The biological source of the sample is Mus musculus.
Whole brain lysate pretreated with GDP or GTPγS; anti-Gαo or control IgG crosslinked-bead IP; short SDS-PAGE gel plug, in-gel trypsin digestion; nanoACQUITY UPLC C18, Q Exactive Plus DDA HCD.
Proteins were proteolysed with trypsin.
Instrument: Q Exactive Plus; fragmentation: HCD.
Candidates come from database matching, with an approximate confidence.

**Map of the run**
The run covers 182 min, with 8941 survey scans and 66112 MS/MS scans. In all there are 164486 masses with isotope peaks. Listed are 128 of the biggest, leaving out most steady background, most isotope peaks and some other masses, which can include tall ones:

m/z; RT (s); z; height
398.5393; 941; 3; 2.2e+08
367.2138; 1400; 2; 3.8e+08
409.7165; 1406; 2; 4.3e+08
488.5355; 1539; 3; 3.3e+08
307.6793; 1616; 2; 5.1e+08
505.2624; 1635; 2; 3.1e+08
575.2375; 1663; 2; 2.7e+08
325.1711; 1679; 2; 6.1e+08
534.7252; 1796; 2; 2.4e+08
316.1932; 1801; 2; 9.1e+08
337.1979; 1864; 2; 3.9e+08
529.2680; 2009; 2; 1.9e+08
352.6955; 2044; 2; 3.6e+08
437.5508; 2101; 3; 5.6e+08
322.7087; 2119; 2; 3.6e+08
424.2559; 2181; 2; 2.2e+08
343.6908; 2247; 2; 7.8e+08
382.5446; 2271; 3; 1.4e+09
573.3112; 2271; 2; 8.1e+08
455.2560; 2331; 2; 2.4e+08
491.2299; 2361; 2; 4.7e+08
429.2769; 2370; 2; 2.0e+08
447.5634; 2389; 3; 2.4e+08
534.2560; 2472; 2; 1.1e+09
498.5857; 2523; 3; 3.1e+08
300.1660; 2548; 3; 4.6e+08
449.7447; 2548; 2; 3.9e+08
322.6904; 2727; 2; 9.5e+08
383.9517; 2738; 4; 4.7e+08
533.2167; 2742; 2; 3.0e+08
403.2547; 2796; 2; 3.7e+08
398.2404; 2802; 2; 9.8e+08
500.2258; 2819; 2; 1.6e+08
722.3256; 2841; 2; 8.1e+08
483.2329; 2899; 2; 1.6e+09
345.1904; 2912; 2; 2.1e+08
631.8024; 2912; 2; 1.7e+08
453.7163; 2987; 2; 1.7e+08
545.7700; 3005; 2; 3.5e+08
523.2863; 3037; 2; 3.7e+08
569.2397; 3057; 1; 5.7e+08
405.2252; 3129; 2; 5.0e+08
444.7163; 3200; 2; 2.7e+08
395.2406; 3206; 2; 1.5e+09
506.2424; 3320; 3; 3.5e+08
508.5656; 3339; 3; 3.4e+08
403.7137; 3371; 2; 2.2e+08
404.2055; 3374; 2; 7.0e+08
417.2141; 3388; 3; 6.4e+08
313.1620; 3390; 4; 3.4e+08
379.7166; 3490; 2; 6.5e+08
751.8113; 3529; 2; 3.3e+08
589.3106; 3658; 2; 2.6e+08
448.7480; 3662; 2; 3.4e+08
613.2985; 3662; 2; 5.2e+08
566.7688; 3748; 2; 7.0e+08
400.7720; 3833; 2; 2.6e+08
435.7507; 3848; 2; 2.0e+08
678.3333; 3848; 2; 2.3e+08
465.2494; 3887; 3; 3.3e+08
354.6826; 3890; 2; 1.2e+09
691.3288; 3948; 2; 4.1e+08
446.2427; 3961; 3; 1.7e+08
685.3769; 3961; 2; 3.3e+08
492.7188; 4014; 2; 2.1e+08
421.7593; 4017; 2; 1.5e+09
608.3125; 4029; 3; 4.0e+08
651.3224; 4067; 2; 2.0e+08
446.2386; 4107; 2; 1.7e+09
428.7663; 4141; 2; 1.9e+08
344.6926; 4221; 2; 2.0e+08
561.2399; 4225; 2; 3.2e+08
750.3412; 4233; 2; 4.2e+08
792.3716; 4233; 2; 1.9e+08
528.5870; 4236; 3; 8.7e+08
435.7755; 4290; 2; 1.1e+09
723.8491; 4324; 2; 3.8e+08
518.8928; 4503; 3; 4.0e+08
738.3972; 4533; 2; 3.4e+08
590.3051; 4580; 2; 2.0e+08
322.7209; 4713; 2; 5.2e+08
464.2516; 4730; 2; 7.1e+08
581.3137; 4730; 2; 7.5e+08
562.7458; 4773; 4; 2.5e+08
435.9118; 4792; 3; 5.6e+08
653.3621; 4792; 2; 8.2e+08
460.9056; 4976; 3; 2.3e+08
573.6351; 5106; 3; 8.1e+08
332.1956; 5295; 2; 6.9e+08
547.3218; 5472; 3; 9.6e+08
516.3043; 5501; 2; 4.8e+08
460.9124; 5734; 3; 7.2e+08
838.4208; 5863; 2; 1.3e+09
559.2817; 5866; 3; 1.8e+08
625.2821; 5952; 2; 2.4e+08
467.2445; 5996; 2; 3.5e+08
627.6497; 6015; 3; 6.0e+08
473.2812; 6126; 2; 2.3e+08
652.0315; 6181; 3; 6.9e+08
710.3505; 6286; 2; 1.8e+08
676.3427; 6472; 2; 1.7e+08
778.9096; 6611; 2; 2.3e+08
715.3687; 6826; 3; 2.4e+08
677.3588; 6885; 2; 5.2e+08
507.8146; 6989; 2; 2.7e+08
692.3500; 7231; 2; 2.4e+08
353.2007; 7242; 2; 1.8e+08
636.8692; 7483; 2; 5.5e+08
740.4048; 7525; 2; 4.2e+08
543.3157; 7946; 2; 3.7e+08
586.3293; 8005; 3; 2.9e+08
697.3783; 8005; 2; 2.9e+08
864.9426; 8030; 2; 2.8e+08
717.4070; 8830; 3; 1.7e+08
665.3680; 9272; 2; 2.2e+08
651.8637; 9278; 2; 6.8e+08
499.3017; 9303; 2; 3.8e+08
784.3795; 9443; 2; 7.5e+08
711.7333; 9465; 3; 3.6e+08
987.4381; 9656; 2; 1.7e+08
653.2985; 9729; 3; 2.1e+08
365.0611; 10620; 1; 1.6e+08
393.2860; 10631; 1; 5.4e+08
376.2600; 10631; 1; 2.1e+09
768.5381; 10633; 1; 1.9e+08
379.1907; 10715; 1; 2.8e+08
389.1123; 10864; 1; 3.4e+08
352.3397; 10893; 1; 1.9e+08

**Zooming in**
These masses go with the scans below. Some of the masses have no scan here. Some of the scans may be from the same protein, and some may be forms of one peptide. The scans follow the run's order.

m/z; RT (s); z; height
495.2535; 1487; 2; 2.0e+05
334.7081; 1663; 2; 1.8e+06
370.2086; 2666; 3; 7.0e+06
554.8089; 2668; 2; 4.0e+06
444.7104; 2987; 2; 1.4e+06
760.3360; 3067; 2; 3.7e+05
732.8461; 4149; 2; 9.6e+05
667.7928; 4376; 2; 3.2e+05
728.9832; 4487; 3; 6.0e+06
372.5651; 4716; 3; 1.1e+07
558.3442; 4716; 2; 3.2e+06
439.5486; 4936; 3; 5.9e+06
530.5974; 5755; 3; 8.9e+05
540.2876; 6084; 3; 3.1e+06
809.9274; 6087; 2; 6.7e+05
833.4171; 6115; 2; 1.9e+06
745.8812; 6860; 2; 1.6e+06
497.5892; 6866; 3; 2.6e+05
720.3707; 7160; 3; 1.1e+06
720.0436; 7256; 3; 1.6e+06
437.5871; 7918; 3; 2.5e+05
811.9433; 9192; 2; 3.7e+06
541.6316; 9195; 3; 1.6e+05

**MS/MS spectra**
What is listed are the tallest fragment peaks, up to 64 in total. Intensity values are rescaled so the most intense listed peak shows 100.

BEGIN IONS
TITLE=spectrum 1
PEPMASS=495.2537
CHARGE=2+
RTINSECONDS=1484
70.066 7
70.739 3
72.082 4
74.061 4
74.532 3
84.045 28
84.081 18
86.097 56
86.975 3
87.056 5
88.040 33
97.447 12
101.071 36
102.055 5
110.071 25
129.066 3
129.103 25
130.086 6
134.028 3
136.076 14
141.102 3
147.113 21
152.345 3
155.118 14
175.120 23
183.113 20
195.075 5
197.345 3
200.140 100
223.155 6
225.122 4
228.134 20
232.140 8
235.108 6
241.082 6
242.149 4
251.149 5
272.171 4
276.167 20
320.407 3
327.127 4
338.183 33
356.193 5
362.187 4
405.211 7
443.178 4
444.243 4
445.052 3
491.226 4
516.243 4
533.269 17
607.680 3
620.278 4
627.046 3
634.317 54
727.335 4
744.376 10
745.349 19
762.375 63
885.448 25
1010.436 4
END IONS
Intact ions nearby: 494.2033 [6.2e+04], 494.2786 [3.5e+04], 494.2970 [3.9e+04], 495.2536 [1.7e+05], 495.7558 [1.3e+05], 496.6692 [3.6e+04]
Assignments:
175.120  y(1) +R
276.167  y(2) +T
405.211  y(3) +E
533.269  y(4) +Q
634.317  y(5) +T
762.375  y(6) +Q
228.134  b(2) +NL
356.193  b(3) +Q
516.243  y(4)-NH3
745.349  y(6)-NH3
338.183  b(3)-H2O
87.056  a(1)
200.140  a(2)
242.149  int. LQ
74.061  immonium T
84.045  immonium E-H2O
86.097  immonium L/I
101.071  immonium Q
102.055  immonium E
Putative peptide: NLQTQETR
Confidence in the match: confident, 99%
Other contenders: none
Protein: Receptor-type tyrosine-protein phosphatase-like N (Ptprn, Q60673)

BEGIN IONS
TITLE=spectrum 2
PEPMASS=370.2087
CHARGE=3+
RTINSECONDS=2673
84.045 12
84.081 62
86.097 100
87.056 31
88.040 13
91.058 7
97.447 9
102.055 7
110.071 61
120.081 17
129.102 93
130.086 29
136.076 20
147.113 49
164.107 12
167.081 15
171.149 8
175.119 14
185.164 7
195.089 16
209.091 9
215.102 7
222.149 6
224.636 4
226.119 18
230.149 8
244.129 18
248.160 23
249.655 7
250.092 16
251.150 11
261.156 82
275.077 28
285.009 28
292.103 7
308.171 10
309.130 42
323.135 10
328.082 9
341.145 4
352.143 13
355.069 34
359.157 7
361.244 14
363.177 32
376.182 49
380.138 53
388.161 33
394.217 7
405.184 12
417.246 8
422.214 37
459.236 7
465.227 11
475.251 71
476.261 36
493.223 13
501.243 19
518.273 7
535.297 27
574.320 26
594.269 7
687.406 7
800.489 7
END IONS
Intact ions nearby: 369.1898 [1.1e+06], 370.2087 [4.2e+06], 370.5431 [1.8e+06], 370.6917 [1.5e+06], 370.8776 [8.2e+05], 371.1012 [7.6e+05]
Assignments:
147.113  y(1) +K
261.156  y(2) +N
376.182  y(3) +D
475.251  y(4) +V
574.320  y(5) +V
687.406  y(6) +I
800.489  y(7) +I
309.130  b(3) +NGH
422.214  b(4) +I
535.297  b(5) +I
129.102  y(1)-H2O
130.086  y(1)-NH3
244.129  y(2)-NH3
359.157  y(3)-NH3
292.103  b(3)-NH3
405.184  b(4)-NH3
518.273  b(5)-NH3
87.056  a(1)
394.217  a(4)
195.089  int. GH
215.102  int. VD
251.150  int. HI
308.171  int. GHI
84.081  immonium K-NH3
86.097  immonium L/I
88.040  immonium D
110.071  immonium H
Putative peptide: NGHIIVVDNK
Confidence in the match: confident, 99%
Other contenders: none
Protein: Tripartite motif-containing protein 3 (Trim3, Q9R1R2) (or a close relative)

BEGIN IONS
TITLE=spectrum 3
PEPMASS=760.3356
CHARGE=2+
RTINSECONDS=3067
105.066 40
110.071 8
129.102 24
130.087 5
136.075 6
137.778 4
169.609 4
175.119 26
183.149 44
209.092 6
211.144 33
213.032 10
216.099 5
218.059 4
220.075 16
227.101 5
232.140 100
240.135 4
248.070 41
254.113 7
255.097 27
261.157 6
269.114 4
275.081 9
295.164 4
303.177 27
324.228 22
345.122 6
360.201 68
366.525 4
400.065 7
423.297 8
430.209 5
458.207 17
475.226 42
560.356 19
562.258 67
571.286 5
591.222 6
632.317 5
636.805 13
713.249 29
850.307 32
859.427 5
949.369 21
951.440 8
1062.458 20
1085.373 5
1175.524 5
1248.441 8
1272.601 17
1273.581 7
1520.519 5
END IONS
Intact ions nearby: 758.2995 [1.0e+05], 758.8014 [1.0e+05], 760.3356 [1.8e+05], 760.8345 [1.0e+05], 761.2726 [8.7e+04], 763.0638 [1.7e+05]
Assignments:
175.119  y(1) +R
232.140  y(2) +G
303.177  y(3) +A
360.201  y(4) +G
475.226  y(5) +D
562.258  y(6) +S
713.249  y(7) +C(triox)
850.307  y(8) +H
949.369  y(9) +V
1062.458  y(10) +I
1272.601  y(12) +PI
636.805  y(12)++
248.070  b(2) +SC(cam)
345.122  b(3) +P
458.207  b(4) +I
571.286  b(5) +I
220.075  a(2)
430.209  a(4)
183.149  int. PI-CO
211.144  int. PI
324.228  int. PII
423.297  int. PIIV
560.356  int. PIIVH
110.071  immonium H
Putative peptide: SC(cam)PIIVHC(triox)SDGAGR
Confidence in the match: probable, 90%
Other contenders: none
Protein: Receptor-type tyrosine-protein phosphatase-like N (Ptprn, Q60673) (or a close relative)

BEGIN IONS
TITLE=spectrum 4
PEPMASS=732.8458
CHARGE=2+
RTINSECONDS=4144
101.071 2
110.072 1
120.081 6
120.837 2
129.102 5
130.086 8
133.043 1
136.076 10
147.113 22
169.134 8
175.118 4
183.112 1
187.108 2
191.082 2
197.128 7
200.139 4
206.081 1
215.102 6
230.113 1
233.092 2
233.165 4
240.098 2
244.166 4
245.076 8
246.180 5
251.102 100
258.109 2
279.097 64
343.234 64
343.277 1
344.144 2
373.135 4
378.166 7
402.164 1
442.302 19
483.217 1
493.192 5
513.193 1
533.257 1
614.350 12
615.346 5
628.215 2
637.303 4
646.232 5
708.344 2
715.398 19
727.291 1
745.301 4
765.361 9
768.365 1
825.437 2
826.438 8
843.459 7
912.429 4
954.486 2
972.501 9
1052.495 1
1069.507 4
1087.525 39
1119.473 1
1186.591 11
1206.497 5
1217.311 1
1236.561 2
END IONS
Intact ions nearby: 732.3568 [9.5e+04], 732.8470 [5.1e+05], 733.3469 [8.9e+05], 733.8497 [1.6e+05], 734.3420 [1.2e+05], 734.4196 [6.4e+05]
Assignments:
147.113  y(1) +K
246.180  y(2) +V
343.234  y(3) +P
442.302  y(4) +V
614.350  y(6) +GD
715.398  y(7) +T
843.459  y(8) +Q
972.501  y(9) +E
1087.525  y(10) +D
1186.591  y(11) +V
279.097  b(2) +DY
378.166  b(3) +V
493.192  b(4) +D
129.102  y(1)-H2O
130.086  y(1)-NH3
954.486  y(9)-H2O
1069.507  y(10)-H2O
251.102  a(2)
169.134  int. VP-CO
187.108  int. VD-CO
197.128  int. VP
215.102  int. VD
230.113  int. QT
240.098  int. EQ-H2O
245.076  int. DE
258.109  int. EQ
344.144  int. VDE
373.135  int. DEQ
402.164  int. QTGD
101.071  immonium Q
136.076  immonium Y
Putative peptide: DYVDEQTGDVPVK
Confidence in the match: confident, 99%
Other contenders: none
Protein: Syndetin (Vps50, Q8CI71)

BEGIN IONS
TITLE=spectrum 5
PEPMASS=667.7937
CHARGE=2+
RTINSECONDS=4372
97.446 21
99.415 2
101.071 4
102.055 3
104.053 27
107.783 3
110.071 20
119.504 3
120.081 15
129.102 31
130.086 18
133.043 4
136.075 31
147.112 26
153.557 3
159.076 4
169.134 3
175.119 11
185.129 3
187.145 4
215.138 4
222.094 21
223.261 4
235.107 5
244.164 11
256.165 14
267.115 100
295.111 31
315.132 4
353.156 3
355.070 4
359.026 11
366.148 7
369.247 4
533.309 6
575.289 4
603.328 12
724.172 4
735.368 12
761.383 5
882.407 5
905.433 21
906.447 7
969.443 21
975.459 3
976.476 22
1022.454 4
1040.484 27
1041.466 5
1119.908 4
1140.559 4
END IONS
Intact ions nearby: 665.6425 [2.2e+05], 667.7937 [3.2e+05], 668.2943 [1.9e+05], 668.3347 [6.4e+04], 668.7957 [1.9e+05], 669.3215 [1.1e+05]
Assignments:
147.112  y(1) +K
533.309  y(4) +C(cam)LI
735.368  y(6) +SD
882.407  y(7) +M(ox)
969.443  y(8) +S
1040.484  y(9) +A
295.111  b(2) +MY
366.148  b(3) +A
129.102  y(1)-H2O
130.086  y(1)-NH3
976.476  y(9)-CH4SO
1022.454  y(9)-H2O
267.115  a(2)
159.076  int. AS
235.107  int. YA
104.053  immonium M
133.043  immonium C(cam)
136.075  immonium Y
Putative peptide: MYASM(ox)SDC(cam)LIK
Confidence in the match: confident, 99%
Other contenders: none
Protein: Mitochondrial glutamate carrier 1 (Slc25a22, Q9D6M3)

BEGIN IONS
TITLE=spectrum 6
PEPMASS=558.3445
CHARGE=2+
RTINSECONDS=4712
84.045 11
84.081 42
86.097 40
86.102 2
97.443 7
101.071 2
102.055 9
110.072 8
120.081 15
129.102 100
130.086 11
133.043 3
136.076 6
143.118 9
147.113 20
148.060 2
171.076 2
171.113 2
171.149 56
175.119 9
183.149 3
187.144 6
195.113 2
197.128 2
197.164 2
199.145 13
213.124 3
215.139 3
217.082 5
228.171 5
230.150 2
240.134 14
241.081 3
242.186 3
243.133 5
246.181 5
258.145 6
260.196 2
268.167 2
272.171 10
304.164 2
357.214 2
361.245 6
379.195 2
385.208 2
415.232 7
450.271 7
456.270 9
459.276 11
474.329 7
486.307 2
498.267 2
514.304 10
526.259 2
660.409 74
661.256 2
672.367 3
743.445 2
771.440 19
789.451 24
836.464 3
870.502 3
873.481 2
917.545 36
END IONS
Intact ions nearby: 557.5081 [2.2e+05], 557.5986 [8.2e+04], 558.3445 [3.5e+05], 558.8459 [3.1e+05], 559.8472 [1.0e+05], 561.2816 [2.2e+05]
Assignments:
147.113  y(1) +K
246.181  y(2) +V
450.271  y(4) +GF
660.409  y(6) +PL
789.451  y(7) +E
917.545  y(8) +K
459.276  y(8)++
199.145  b(2) +VV
870.502  b(8)
129.102  y(1)-H2O
130.086  y(1)-NH3
228.171  y(2)-H2O
771.440  y(7)-H2O
268.167  b(5)-H2O++
171.149  a(2)
143.118  int. LG-CO
171.113  int. LG
230.150  int. KE-CO
240.134  int. KE-H2O
258.145  int. KE
304.164  int. GFV
357.214  int. VKE
415.232  int. PLGF
514.304  int. PLGFV
84.045  immonium E-H2O
84.081  immonium K-NH3
86.097  immonium L/I
102.055  immonium E
120.081  immonium F
Putative peptide: VVKEPLGFVK
Confidence in the match: confident, 99%
Other contenders: none
Protein: Synaptophysin (Syp, Q62277)

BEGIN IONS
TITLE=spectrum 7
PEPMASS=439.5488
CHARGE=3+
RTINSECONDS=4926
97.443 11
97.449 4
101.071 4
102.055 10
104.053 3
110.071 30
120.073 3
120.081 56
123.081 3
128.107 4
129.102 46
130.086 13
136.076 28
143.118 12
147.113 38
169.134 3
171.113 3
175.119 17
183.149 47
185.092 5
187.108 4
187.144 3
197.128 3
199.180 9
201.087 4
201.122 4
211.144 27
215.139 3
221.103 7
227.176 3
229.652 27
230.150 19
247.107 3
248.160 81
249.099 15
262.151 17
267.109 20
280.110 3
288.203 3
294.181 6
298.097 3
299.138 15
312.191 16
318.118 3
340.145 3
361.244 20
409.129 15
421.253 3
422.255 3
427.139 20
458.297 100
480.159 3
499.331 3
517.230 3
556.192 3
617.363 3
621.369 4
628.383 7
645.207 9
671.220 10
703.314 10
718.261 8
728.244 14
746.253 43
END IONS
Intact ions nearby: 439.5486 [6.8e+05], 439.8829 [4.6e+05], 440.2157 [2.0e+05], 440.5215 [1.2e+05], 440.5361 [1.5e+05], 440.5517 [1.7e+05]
Assignments:
147.113  y(1) +K
248.160  y(2) +T
361.244  y(3) +I
458.297  y(4) +P
229.652  y(4)++
267.109  b(2) +EH
427.139  b(3) +C(cam)
746.253  b(6) +FDG
129.102  y(1)-H2O
130.086  y(1)-NH3
230.150  y(2)-H2O
249.099  b(2)-H2O
409.129  b(3)-H2O
556.192  b(4)-H2O
671.220  b(5)-H2O
728.244  b(6)-H2O
102.055  a(1)
718.261  a(6)
143.118  int. GI-CO
171.113  int. GI
183.149  int. IP-CO
187.144  int. IT-CO
197.128  int. IT-H2O
211.144  int. IP
215.139  int. IT
294.181  int. PIT-H2O
298.097  int. HC(cam)
312.191  int. PIT
110.071  immonium H
120.081  immonium F
Putative peptide: EHC(cam)FDGIPITK
Confidence in the match: confident, 99%
Other contenders: none
Protein: Coronin-2B (Coro2b, Q8BH44)

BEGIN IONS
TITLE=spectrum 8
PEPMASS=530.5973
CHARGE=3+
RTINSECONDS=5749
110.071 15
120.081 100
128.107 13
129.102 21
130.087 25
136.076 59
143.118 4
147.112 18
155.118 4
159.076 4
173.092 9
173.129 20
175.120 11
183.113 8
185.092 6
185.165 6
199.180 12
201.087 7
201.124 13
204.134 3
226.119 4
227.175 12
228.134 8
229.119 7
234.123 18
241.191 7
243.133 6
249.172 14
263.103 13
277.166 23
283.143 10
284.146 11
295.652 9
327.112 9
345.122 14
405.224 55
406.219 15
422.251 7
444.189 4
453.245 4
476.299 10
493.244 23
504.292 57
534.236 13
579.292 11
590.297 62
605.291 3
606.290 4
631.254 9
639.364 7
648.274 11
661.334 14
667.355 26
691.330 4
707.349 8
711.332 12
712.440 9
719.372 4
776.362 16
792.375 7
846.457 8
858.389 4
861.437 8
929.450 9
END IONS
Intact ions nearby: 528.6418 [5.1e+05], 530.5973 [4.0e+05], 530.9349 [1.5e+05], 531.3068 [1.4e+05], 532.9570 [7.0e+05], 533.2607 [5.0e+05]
Assignments:
147.112  y(1) +K
493.244  y(4) +SC(cam)V
590.297  y(5) +P
295.652  y(5)++
661.334  y(6) +A
776.362  y(7) +D
277.166  b(2) +(+26)-LH
405.224  b(3) +Q
504.292  b(4) +V
667.355  b(5) +Y
929.450  b(7) +FD
129.102  y(1)-H2O
130.087  y(1)-NH3
249.172  a(2)
476.299  a(4)
639.364  a(5)
185.092  int. PS
228.134  int. QV
263.103  int. FD
327.112  int. PSC(cam)-H2O
345.122  int. PSC(cam)
444.189  int. PSC(cam)V
110.071  immonium H
120.081  immonium F
136.076  immonium Y
Putative peptide: (+26)-LHQVYFDAPSC(cam)VK
Confidence in the match: probable, 90%
Other contenders: none
Protein: Synaptophysin (Syp, Q62277)

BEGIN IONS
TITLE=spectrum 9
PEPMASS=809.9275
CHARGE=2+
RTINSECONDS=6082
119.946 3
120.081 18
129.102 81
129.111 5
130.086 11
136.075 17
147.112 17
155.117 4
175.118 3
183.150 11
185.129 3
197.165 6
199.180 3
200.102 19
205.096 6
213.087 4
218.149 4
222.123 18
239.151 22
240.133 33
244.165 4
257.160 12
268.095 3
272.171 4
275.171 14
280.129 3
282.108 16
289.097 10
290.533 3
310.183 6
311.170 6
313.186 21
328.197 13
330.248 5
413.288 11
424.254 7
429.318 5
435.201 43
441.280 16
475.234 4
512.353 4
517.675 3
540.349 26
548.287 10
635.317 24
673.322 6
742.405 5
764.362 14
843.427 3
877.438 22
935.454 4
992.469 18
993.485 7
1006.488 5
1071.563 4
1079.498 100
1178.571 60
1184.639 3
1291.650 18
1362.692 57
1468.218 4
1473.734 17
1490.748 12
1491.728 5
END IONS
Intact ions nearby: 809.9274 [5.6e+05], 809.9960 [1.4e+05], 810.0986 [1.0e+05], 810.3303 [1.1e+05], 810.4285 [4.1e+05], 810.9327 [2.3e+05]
Assignments:
147.112  y(1) +K
218.149  y(2) +A
275.171  y(3) +G
435.201  y(4) +C(cam)
548.287  y(5) +I
635.317  y(6) +S
764.362  y(7) +E
877.438  y(8) +L
992.469  y(9) +D
1079.498  y(10) +S
1178.571  y(11) +V
1291.650  y(12) +L
1362.692  y(13) +A
1490.748  y(14) +Q
257.160  b(2) +KQ
328.197  b(3) +A
441.280  b(4) +L
540.349  b(5) +V
742.405  b(7) +SD
1071.563  b(10) +LES
1184.639  b(11) +I
129.102  y(1)-H2O
130.086  y(1)-NH3
1473.734  y(14)-NH3
239.151  b(2)-H2O
240.133  b(2)-NH3
310.183  b(3)-H2O
311.170  b(3)-NH3
424.254  b(4)-NH3
413.288  a(4)
512.353  a(5)
185.129  int. AL
200.102  int. QA
289.097  int. C(cam)GA
313.186  int. QAL
Putative peptide: KQALVSDLESIC(cam)GAK
Confidence in the match: confident, 99%
Other contenders: none
Protein: Tripartite motif-containing protein 3 (Trim3, Q9R1R2)

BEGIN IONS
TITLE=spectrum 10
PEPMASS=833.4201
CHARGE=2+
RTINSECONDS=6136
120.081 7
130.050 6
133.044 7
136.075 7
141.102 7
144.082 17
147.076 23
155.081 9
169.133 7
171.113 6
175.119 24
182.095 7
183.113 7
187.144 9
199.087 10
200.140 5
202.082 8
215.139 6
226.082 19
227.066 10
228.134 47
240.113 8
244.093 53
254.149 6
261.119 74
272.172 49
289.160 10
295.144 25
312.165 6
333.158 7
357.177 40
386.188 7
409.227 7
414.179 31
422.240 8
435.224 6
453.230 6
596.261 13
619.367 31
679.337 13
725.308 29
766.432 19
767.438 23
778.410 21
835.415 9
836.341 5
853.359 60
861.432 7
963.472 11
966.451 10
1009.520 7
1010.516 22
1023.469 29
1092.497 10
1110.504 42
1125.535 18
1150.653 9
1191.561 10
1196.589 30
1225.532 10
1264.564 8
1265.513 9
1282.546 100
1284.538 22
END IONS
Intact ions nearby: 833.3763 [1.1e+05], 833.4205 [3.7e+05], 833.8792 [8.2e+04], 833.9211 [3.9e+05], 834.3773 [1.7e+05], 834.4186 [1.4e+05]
Assignments:
175.119  y(1) +R
272.172  y(2) +P
409.227  y(3) +H
619.367  y(5) +PL
766.432  y(6) +F
1010.516  y(8) +Q(deam)D
1125.535  y(9) +D
1196.589  y(10) +A
228.134  b(2) +LN
357.177  b(3) +E
453.230  b(4)-NH3
200.140  a(2)
120.081  immonium F
Putative peptide: LNELADQ(deam)DFPLHPR
Confidence in the match: probable, 85%
Other contenders: none
Protein: Tripartite motif-containing protein 2 (Trim2, Q9ESN6)

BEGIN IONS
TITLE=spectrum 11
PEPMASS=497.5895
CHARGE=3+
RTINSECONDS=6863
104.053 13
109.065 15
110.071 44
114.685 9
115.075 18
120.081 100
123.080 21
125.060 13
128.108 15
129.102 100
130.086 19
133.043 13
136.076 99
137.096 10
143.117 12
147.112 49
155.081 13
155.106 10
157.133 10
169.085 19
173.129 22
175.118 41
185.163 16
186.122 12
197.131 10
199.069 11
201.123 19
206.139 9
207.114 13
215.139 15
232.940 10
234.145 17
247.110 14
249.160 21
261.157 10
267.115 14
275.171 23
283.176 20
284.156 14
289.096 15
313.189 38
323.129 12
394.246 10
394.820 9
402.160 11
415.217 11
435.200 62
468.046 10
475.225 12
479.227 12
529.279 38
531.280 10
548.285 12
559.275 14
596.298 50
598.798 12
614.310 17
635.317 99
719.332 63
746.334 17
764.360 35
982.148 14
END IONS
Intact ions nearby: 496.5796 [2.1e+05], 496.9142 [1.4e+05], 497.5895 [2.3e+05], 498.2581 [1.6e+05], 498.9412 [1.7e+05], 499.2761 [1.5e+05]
Relative to scan 9, the neutral mass is about 128.09 Da lighter. Shared peaks include scan 9's y(1), y(3), y(4), y(5), y(6) and y(7). Moved by the same mass: scan 9's b(4) to 313.189 (b(3) here), b(7) to 614.310 (b(6) here).
Assignments:
147.112  y(1) +K
275.171  y(3) +GA
435.200  y(4) +C(cam)
548.285  y(5) +I
635.317  y(6) +S
764.360  y(7) +E
313.189  b(3) +QAL
614.310  b(6) +VSD
129.102  y(1)-H2O
130.086  y(1)-NH3
201.123  y(2)-NH3
394.246  b(4)-H2O
596.298  b(6)-H2O
289.096  int. C(cam)GA
415.217  int. LVSD
133.043  immonium C(cam)
Putative peptide: QALVSDLESIC(cam)GAK
Confidence in the match: confident, 99%
Other contenders: none
Protein: Tripartite motif-containing protein 3 (Trim3, Q9R1R2)

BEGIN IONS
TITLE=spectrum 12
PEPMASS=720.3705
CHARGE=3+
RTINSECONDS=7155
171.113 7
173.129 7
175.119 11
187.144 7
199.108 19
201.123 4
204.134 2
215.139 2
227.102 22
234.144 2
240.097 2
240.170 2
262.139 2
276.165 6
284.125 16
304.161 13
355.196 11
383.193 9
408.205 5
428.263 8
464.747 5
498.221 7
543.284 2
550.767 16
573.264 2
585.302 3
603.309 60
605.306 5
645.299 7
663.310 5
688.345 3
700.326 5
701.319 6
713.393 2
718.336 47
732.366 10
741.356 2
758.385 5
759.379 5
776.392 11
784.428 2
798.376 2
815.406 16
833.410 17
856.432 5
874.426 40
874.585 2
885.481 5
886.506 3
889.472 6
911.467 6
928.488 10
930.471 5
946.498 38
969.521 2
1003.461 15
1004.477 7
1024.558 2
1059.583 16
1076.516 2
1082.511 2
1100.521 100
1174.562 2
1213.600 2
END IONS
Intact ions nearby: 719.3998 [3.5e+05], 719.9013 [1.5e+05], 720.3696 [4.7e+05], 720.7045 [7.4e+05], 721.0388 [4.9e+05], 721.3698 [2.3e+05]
Assignments:
175.119  y(1) +R
304.161  y(2) +E
603.309  y(5) +GIE
718.336  y(6) +N(deam)
874.426  y(8) +GV
1003.461  y(9) +E
1100.521  y(10) +P
550.767  y(10)++
1213.600  y(11) +I
171.113  b(2) +AV
585.302  b(6)
732.366  b(7) +F
833.410  b(8) +T
946.498  b(9) +L
1059.583  b(10) +I
700.326  y(6)-H2O
1082.511  y(10)-H2O
815.406  b(8)-H2O
408.205  b(8)-H2O++
464.747  b(9)-H2O++
187.144  int. TL-CO
199.108  int. PE-CO
215.139  int. TL
227.102  int. PE
284.125  int. PEG
383.193  int. PEGV
498.221  int. PEGVN(deam)
Putative peptide: AVGKDNFTLIPEGVN(deam)GIEER
Confidence in the match: confident, 99%
Other contenders: none
Protein: Dihydropyrimidinase-related protein 1 (Crmp1, P97427) (or a close relative)

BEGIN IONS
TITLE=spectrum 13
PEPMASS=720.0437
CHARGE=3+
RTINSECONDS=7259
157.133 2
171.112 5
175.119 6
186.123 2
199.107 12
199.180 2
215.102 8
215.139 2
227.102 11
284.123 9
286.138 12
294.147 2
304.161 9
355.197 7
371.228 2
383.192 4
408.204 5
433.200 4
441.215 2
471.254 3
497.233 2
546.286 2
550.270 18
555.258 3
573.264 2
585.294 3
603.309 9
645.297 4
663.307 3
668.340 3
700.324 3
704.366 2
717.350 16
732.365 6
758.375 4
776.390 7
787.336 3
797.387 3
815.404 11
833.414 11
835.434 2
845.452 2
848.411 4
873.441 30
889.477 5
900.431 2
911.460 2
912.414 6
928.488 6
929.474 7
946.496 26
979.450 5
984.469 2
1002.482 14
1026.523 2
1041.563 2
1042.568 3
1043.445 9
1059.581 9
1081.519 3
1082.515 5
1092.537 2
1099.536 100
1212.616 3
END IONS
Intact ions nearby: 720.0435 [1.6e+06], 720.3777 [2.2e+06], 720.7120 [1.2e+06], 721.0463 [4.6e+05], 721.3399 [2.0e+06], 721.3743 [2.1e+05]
Compared with scan 12, this peptide measures about 0.98 Da lighter. Recurring here: that scan's b(6), b(7), b(8), b(9), b(10), y(1), y(2) and y(5). Shifted by that mass, divided by the ion's charge: that scan's y(6) to 717.350, y(8) to 873.441, y(9) to 1002.482, y(10) to 1099.536, y(10)++ to 550.270.
Assignments:
175.119  y(1) +R
304.161  y(2) +E
433.200  y(3) +E
546.286  y(4) +I
603.309  y(5) +G
717.350  y(6) +N
873.441  y(8) +GV
1002.482  y(9) +E
1099.536  y(10) +P
550.270  y(10)++
1212.616  y(11) +I
171.112  b(2) +AV
471.254  b(5) +GKD
585.294  b(6) +N
732.365  b(7) +F
833.414  b(8) +T
946.496  b(9) +L
1059.581  b(10) +I
700.324  y(6)-NH3
984.469  y(9)-H2O
1081.519  y(10)-H2O
1082.515  y(10)-NH3
835.434  y(15)-H2O++
815.404  b(8)-H2O
408.204  b(8)-H2O++
928.488  b(9)-H2O
929.474  b(9)-NH3
1041.563  b(10)-H2O
704.366  a(7)
186.123  int. GK
199.107  int. PE-CO
215.139  int. TL
227.102  int. PE
284.123  int. PEG
286.138  int. EGV
383.192  int. PEGV
497.233  int. PEGVN
Putative peptide: AVGKDNFTLIPEGVNGIEER
Confidence in the match: confident, 99%
Other contenders: none
Protein: Dihydropyrimidinase-related protein 1 (Crmp1, P97427) (or a close relative)

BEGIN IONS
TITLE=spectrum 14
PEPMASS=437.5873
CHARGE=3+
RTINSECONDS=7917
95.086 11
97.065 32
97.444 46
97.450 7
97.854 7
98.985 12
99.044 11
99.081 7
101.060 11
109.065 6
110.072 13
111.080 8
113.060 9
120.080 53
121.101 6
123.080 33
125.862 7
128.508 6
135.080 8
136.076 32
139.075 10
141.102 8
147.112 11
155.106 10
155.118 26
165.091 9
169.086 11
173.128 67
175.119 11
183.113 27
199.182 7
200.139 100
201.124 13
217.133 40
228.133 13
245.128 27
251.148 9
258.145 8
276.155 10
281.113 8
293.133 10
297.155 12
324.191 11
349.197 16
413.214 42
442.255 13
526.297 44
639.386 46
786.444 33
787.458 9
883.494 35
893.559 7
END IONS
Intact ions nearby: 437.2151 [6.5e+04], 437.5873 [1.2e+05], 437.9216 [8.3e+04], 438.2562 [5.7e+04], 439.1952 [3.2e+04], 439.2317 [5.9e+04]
Assignments:
147.112  y(1) +K
276.155  y(2) +E
413.214  y(3) +H
526.297  y(4) +L
639.386  y(5) +I
786.444  y(6) +F
883.494  y(7) +P
442.255  y(7)++
228.133  b(2) +NL
258.145  y(2)-H2O
297.155  b(3)-H2O
200.139  a(2)
173.128  int. LS-CO
183.113  int. LS-H2O
201.124  int. LS
217.133  int. PF-CO
245.128  int. PF
251.148  int. LH
110.072  immonium H
120.080  immonium F
Putative peptide: NLSLPFILHEK
Confidence in the match: confident, 99%
Other contenders: none
Protein: Cationic amino acid transporter 2 (Slc7a2, P18581)

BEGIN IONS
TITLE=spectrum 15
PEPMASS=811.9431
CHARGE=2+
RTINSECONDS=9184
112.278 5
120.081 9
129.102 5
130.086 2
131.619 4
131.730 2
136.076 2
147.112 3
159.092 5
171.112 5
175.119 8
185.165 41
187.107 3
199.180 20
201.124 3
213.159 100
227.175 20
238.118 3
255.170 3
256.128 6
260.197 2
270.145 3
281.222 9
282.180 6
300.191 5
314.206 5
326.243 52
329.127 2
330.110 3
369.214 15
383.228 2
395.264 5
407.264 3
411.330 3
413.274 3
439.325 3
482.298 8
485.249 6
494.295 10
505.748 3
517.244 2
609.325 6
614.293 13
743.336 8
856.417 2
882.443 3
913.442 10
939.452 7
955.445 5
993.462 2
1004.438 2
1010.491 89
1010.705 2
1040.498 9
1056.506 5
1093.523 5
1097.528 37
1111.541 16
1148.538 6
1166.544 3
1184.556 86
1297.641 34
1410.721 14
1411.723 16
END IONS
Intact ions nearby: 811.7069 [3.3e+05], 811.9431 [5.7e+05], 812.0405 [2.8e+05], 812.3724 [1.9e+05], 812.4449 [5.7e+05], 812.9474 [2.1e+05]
Assignments:
175.119  y(1) +R
485.249  y(3) +FY
614.293  y(4) +E
743.336  y(5) +E
856.417  y(6) +L
913.442  y(7) +G
1010.491  y(8) +P
505.748  y(8)++
1097.528  y(9) +S
1184.556  y(10) +S
1297.641  y(11) +L
1410.721  y(12) +L
213.159  b(2) +VL
326.243  b(3) +L
439.325  b(4) +L
993.462  y(8)-NH3
1166.544  y(10)-H2O
185.165  a(2)
411.330  a(4)
171.112  int. GL
199.180  int. LL-CO
201.124  int. LS
227.175  int. LL
314.206  int. LLS
120.081  immonium F
136.076  immonium Y
1411.723  y(12) isotope
Putative peptide: VLLLSSPGLEEFYR
Confidence in the match: confident, 99%
Other contenders: none
Protein: Cell cycle and apoptosis regulator protein 2 (Ccar2, Q8VDP4)

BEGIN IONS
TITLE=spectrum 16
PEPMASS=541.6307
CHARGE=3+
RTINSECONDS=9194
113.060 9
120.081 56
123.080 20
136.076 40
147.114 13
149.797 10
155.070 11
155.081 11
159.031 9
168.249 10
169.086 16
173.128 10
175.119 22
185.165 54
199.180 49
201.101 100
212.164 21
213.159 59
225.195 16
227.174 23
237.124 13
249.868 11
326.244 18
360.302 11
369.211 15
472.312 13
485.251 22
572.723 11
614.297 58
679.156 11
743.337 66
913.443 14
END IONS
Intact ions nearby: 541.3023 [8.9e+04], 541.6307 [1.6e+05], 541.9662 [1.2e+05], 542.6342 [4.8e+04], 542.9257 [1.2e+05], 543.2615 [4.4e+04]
The same neutral mass as scan 15, in a different charge state and at about the same time. Recurring here: scan 15's b(2), b(3), y(1), y(3), y(4), y(5) and y(7).
Assignments:
175.119  y(1) +R
485.251  y(3) +FY
614.297  y(4) +E
743.337  y(5) +E
913.443  y(7) +GL
213.159  b(2) +VL
326.244  b(3) +L
185.165  a(2)
155.081  int. PG
199.180  int. LL-CO
227.174  int. LL
120.081  immonium F
136.076  immonium Y
Putative peptide: VLLLSSPGLEEFYR
Confidence in the match: confident, 99%
Other contenders: none
Protein: Cell cycle and apoptosis regulator protein 2 (Ccar2, Q8VDP4)

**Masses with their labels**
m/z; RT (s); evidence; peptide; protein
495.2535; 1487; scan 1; NLQTQETR; Ptprn
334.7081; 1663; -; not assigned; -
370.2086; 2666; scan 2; NGHIIVVDNK; Trim3 (or a close relative)
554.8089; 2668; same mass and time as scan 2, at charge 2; NGHIIVVDNK; Trim3 (or a close relative)
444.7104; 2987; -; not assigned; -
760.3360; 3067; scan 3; SC(cam)PIIVHC(triox)SDGAGR; Ptprn (or a close relative)
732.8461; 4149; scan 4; DYVDEQTGDVPVK; Vps50
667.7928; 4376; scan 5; MYASM(ox)SDC(cam)LIK; Slc25a22
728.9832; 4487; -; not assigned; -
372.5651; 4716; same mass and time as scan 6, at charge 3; VVKEPLGFVK; Syp
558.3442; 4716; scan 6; VVKEPLGFVK; Syp
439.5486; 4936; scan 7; EHC(cam)FDGIPITK; Coro2b
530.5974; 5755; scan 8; (+26)-LHQVYFDAPSC(cam)VK; Syp
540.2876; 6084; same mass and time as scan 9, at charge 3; KQALVSDLESIC(cam)GAK; Trim3
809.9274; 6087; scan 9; KQALVSDLESIC(cam)GAK; Trim3
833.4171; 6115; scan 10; LNELADQ(deam)DFPLHPR; Trim2
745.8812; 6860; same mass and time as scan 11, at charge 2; QALVSDLESIC(cam)GAK; Trim3
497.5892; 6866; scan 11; QALVSDLESIC(cam)GAK; Trim3
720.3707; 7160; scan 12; AVGKDNFTLIPEGVN(deam)GIEER; Crmp1 (or a close relative)
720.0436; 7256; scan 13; AVGKDNFTLIPEGVNGIEER; Crmp1 (or a close relative)
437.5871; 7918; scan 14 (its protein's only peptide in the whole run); NLSLPFILHEK; Slc7a2 (rests on one peptide)
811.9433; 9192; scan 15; VLLLSSPGLEEFYR; Ccar2
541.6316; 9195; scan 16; VLLLSSPGLEEFYR; Ccar2

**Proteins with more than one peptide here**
- Scans 1 and 3: 2 peptides of Receptor-type tyrosine-protein phosphatase-like N (Ptprn, Q60673). These scans cover residues 858-865 and 902-915 of its 979 residues. 1 of the peptides could also come from a close relative.
- Scans 2, 9 and 11: 3 peptides of Tripartite motif-containing protein 3 (Trim3, Q9R1R2). These scans cover residues 216-230 and 586-595 of its 744 residues. 1 of the peptides could also come from a close relative.
- Scans 6 and 8: 2 peptides of Synaptophysin (Syp, Q62277). These scans cover residues 21-30 and 77-89 of its 314 residues.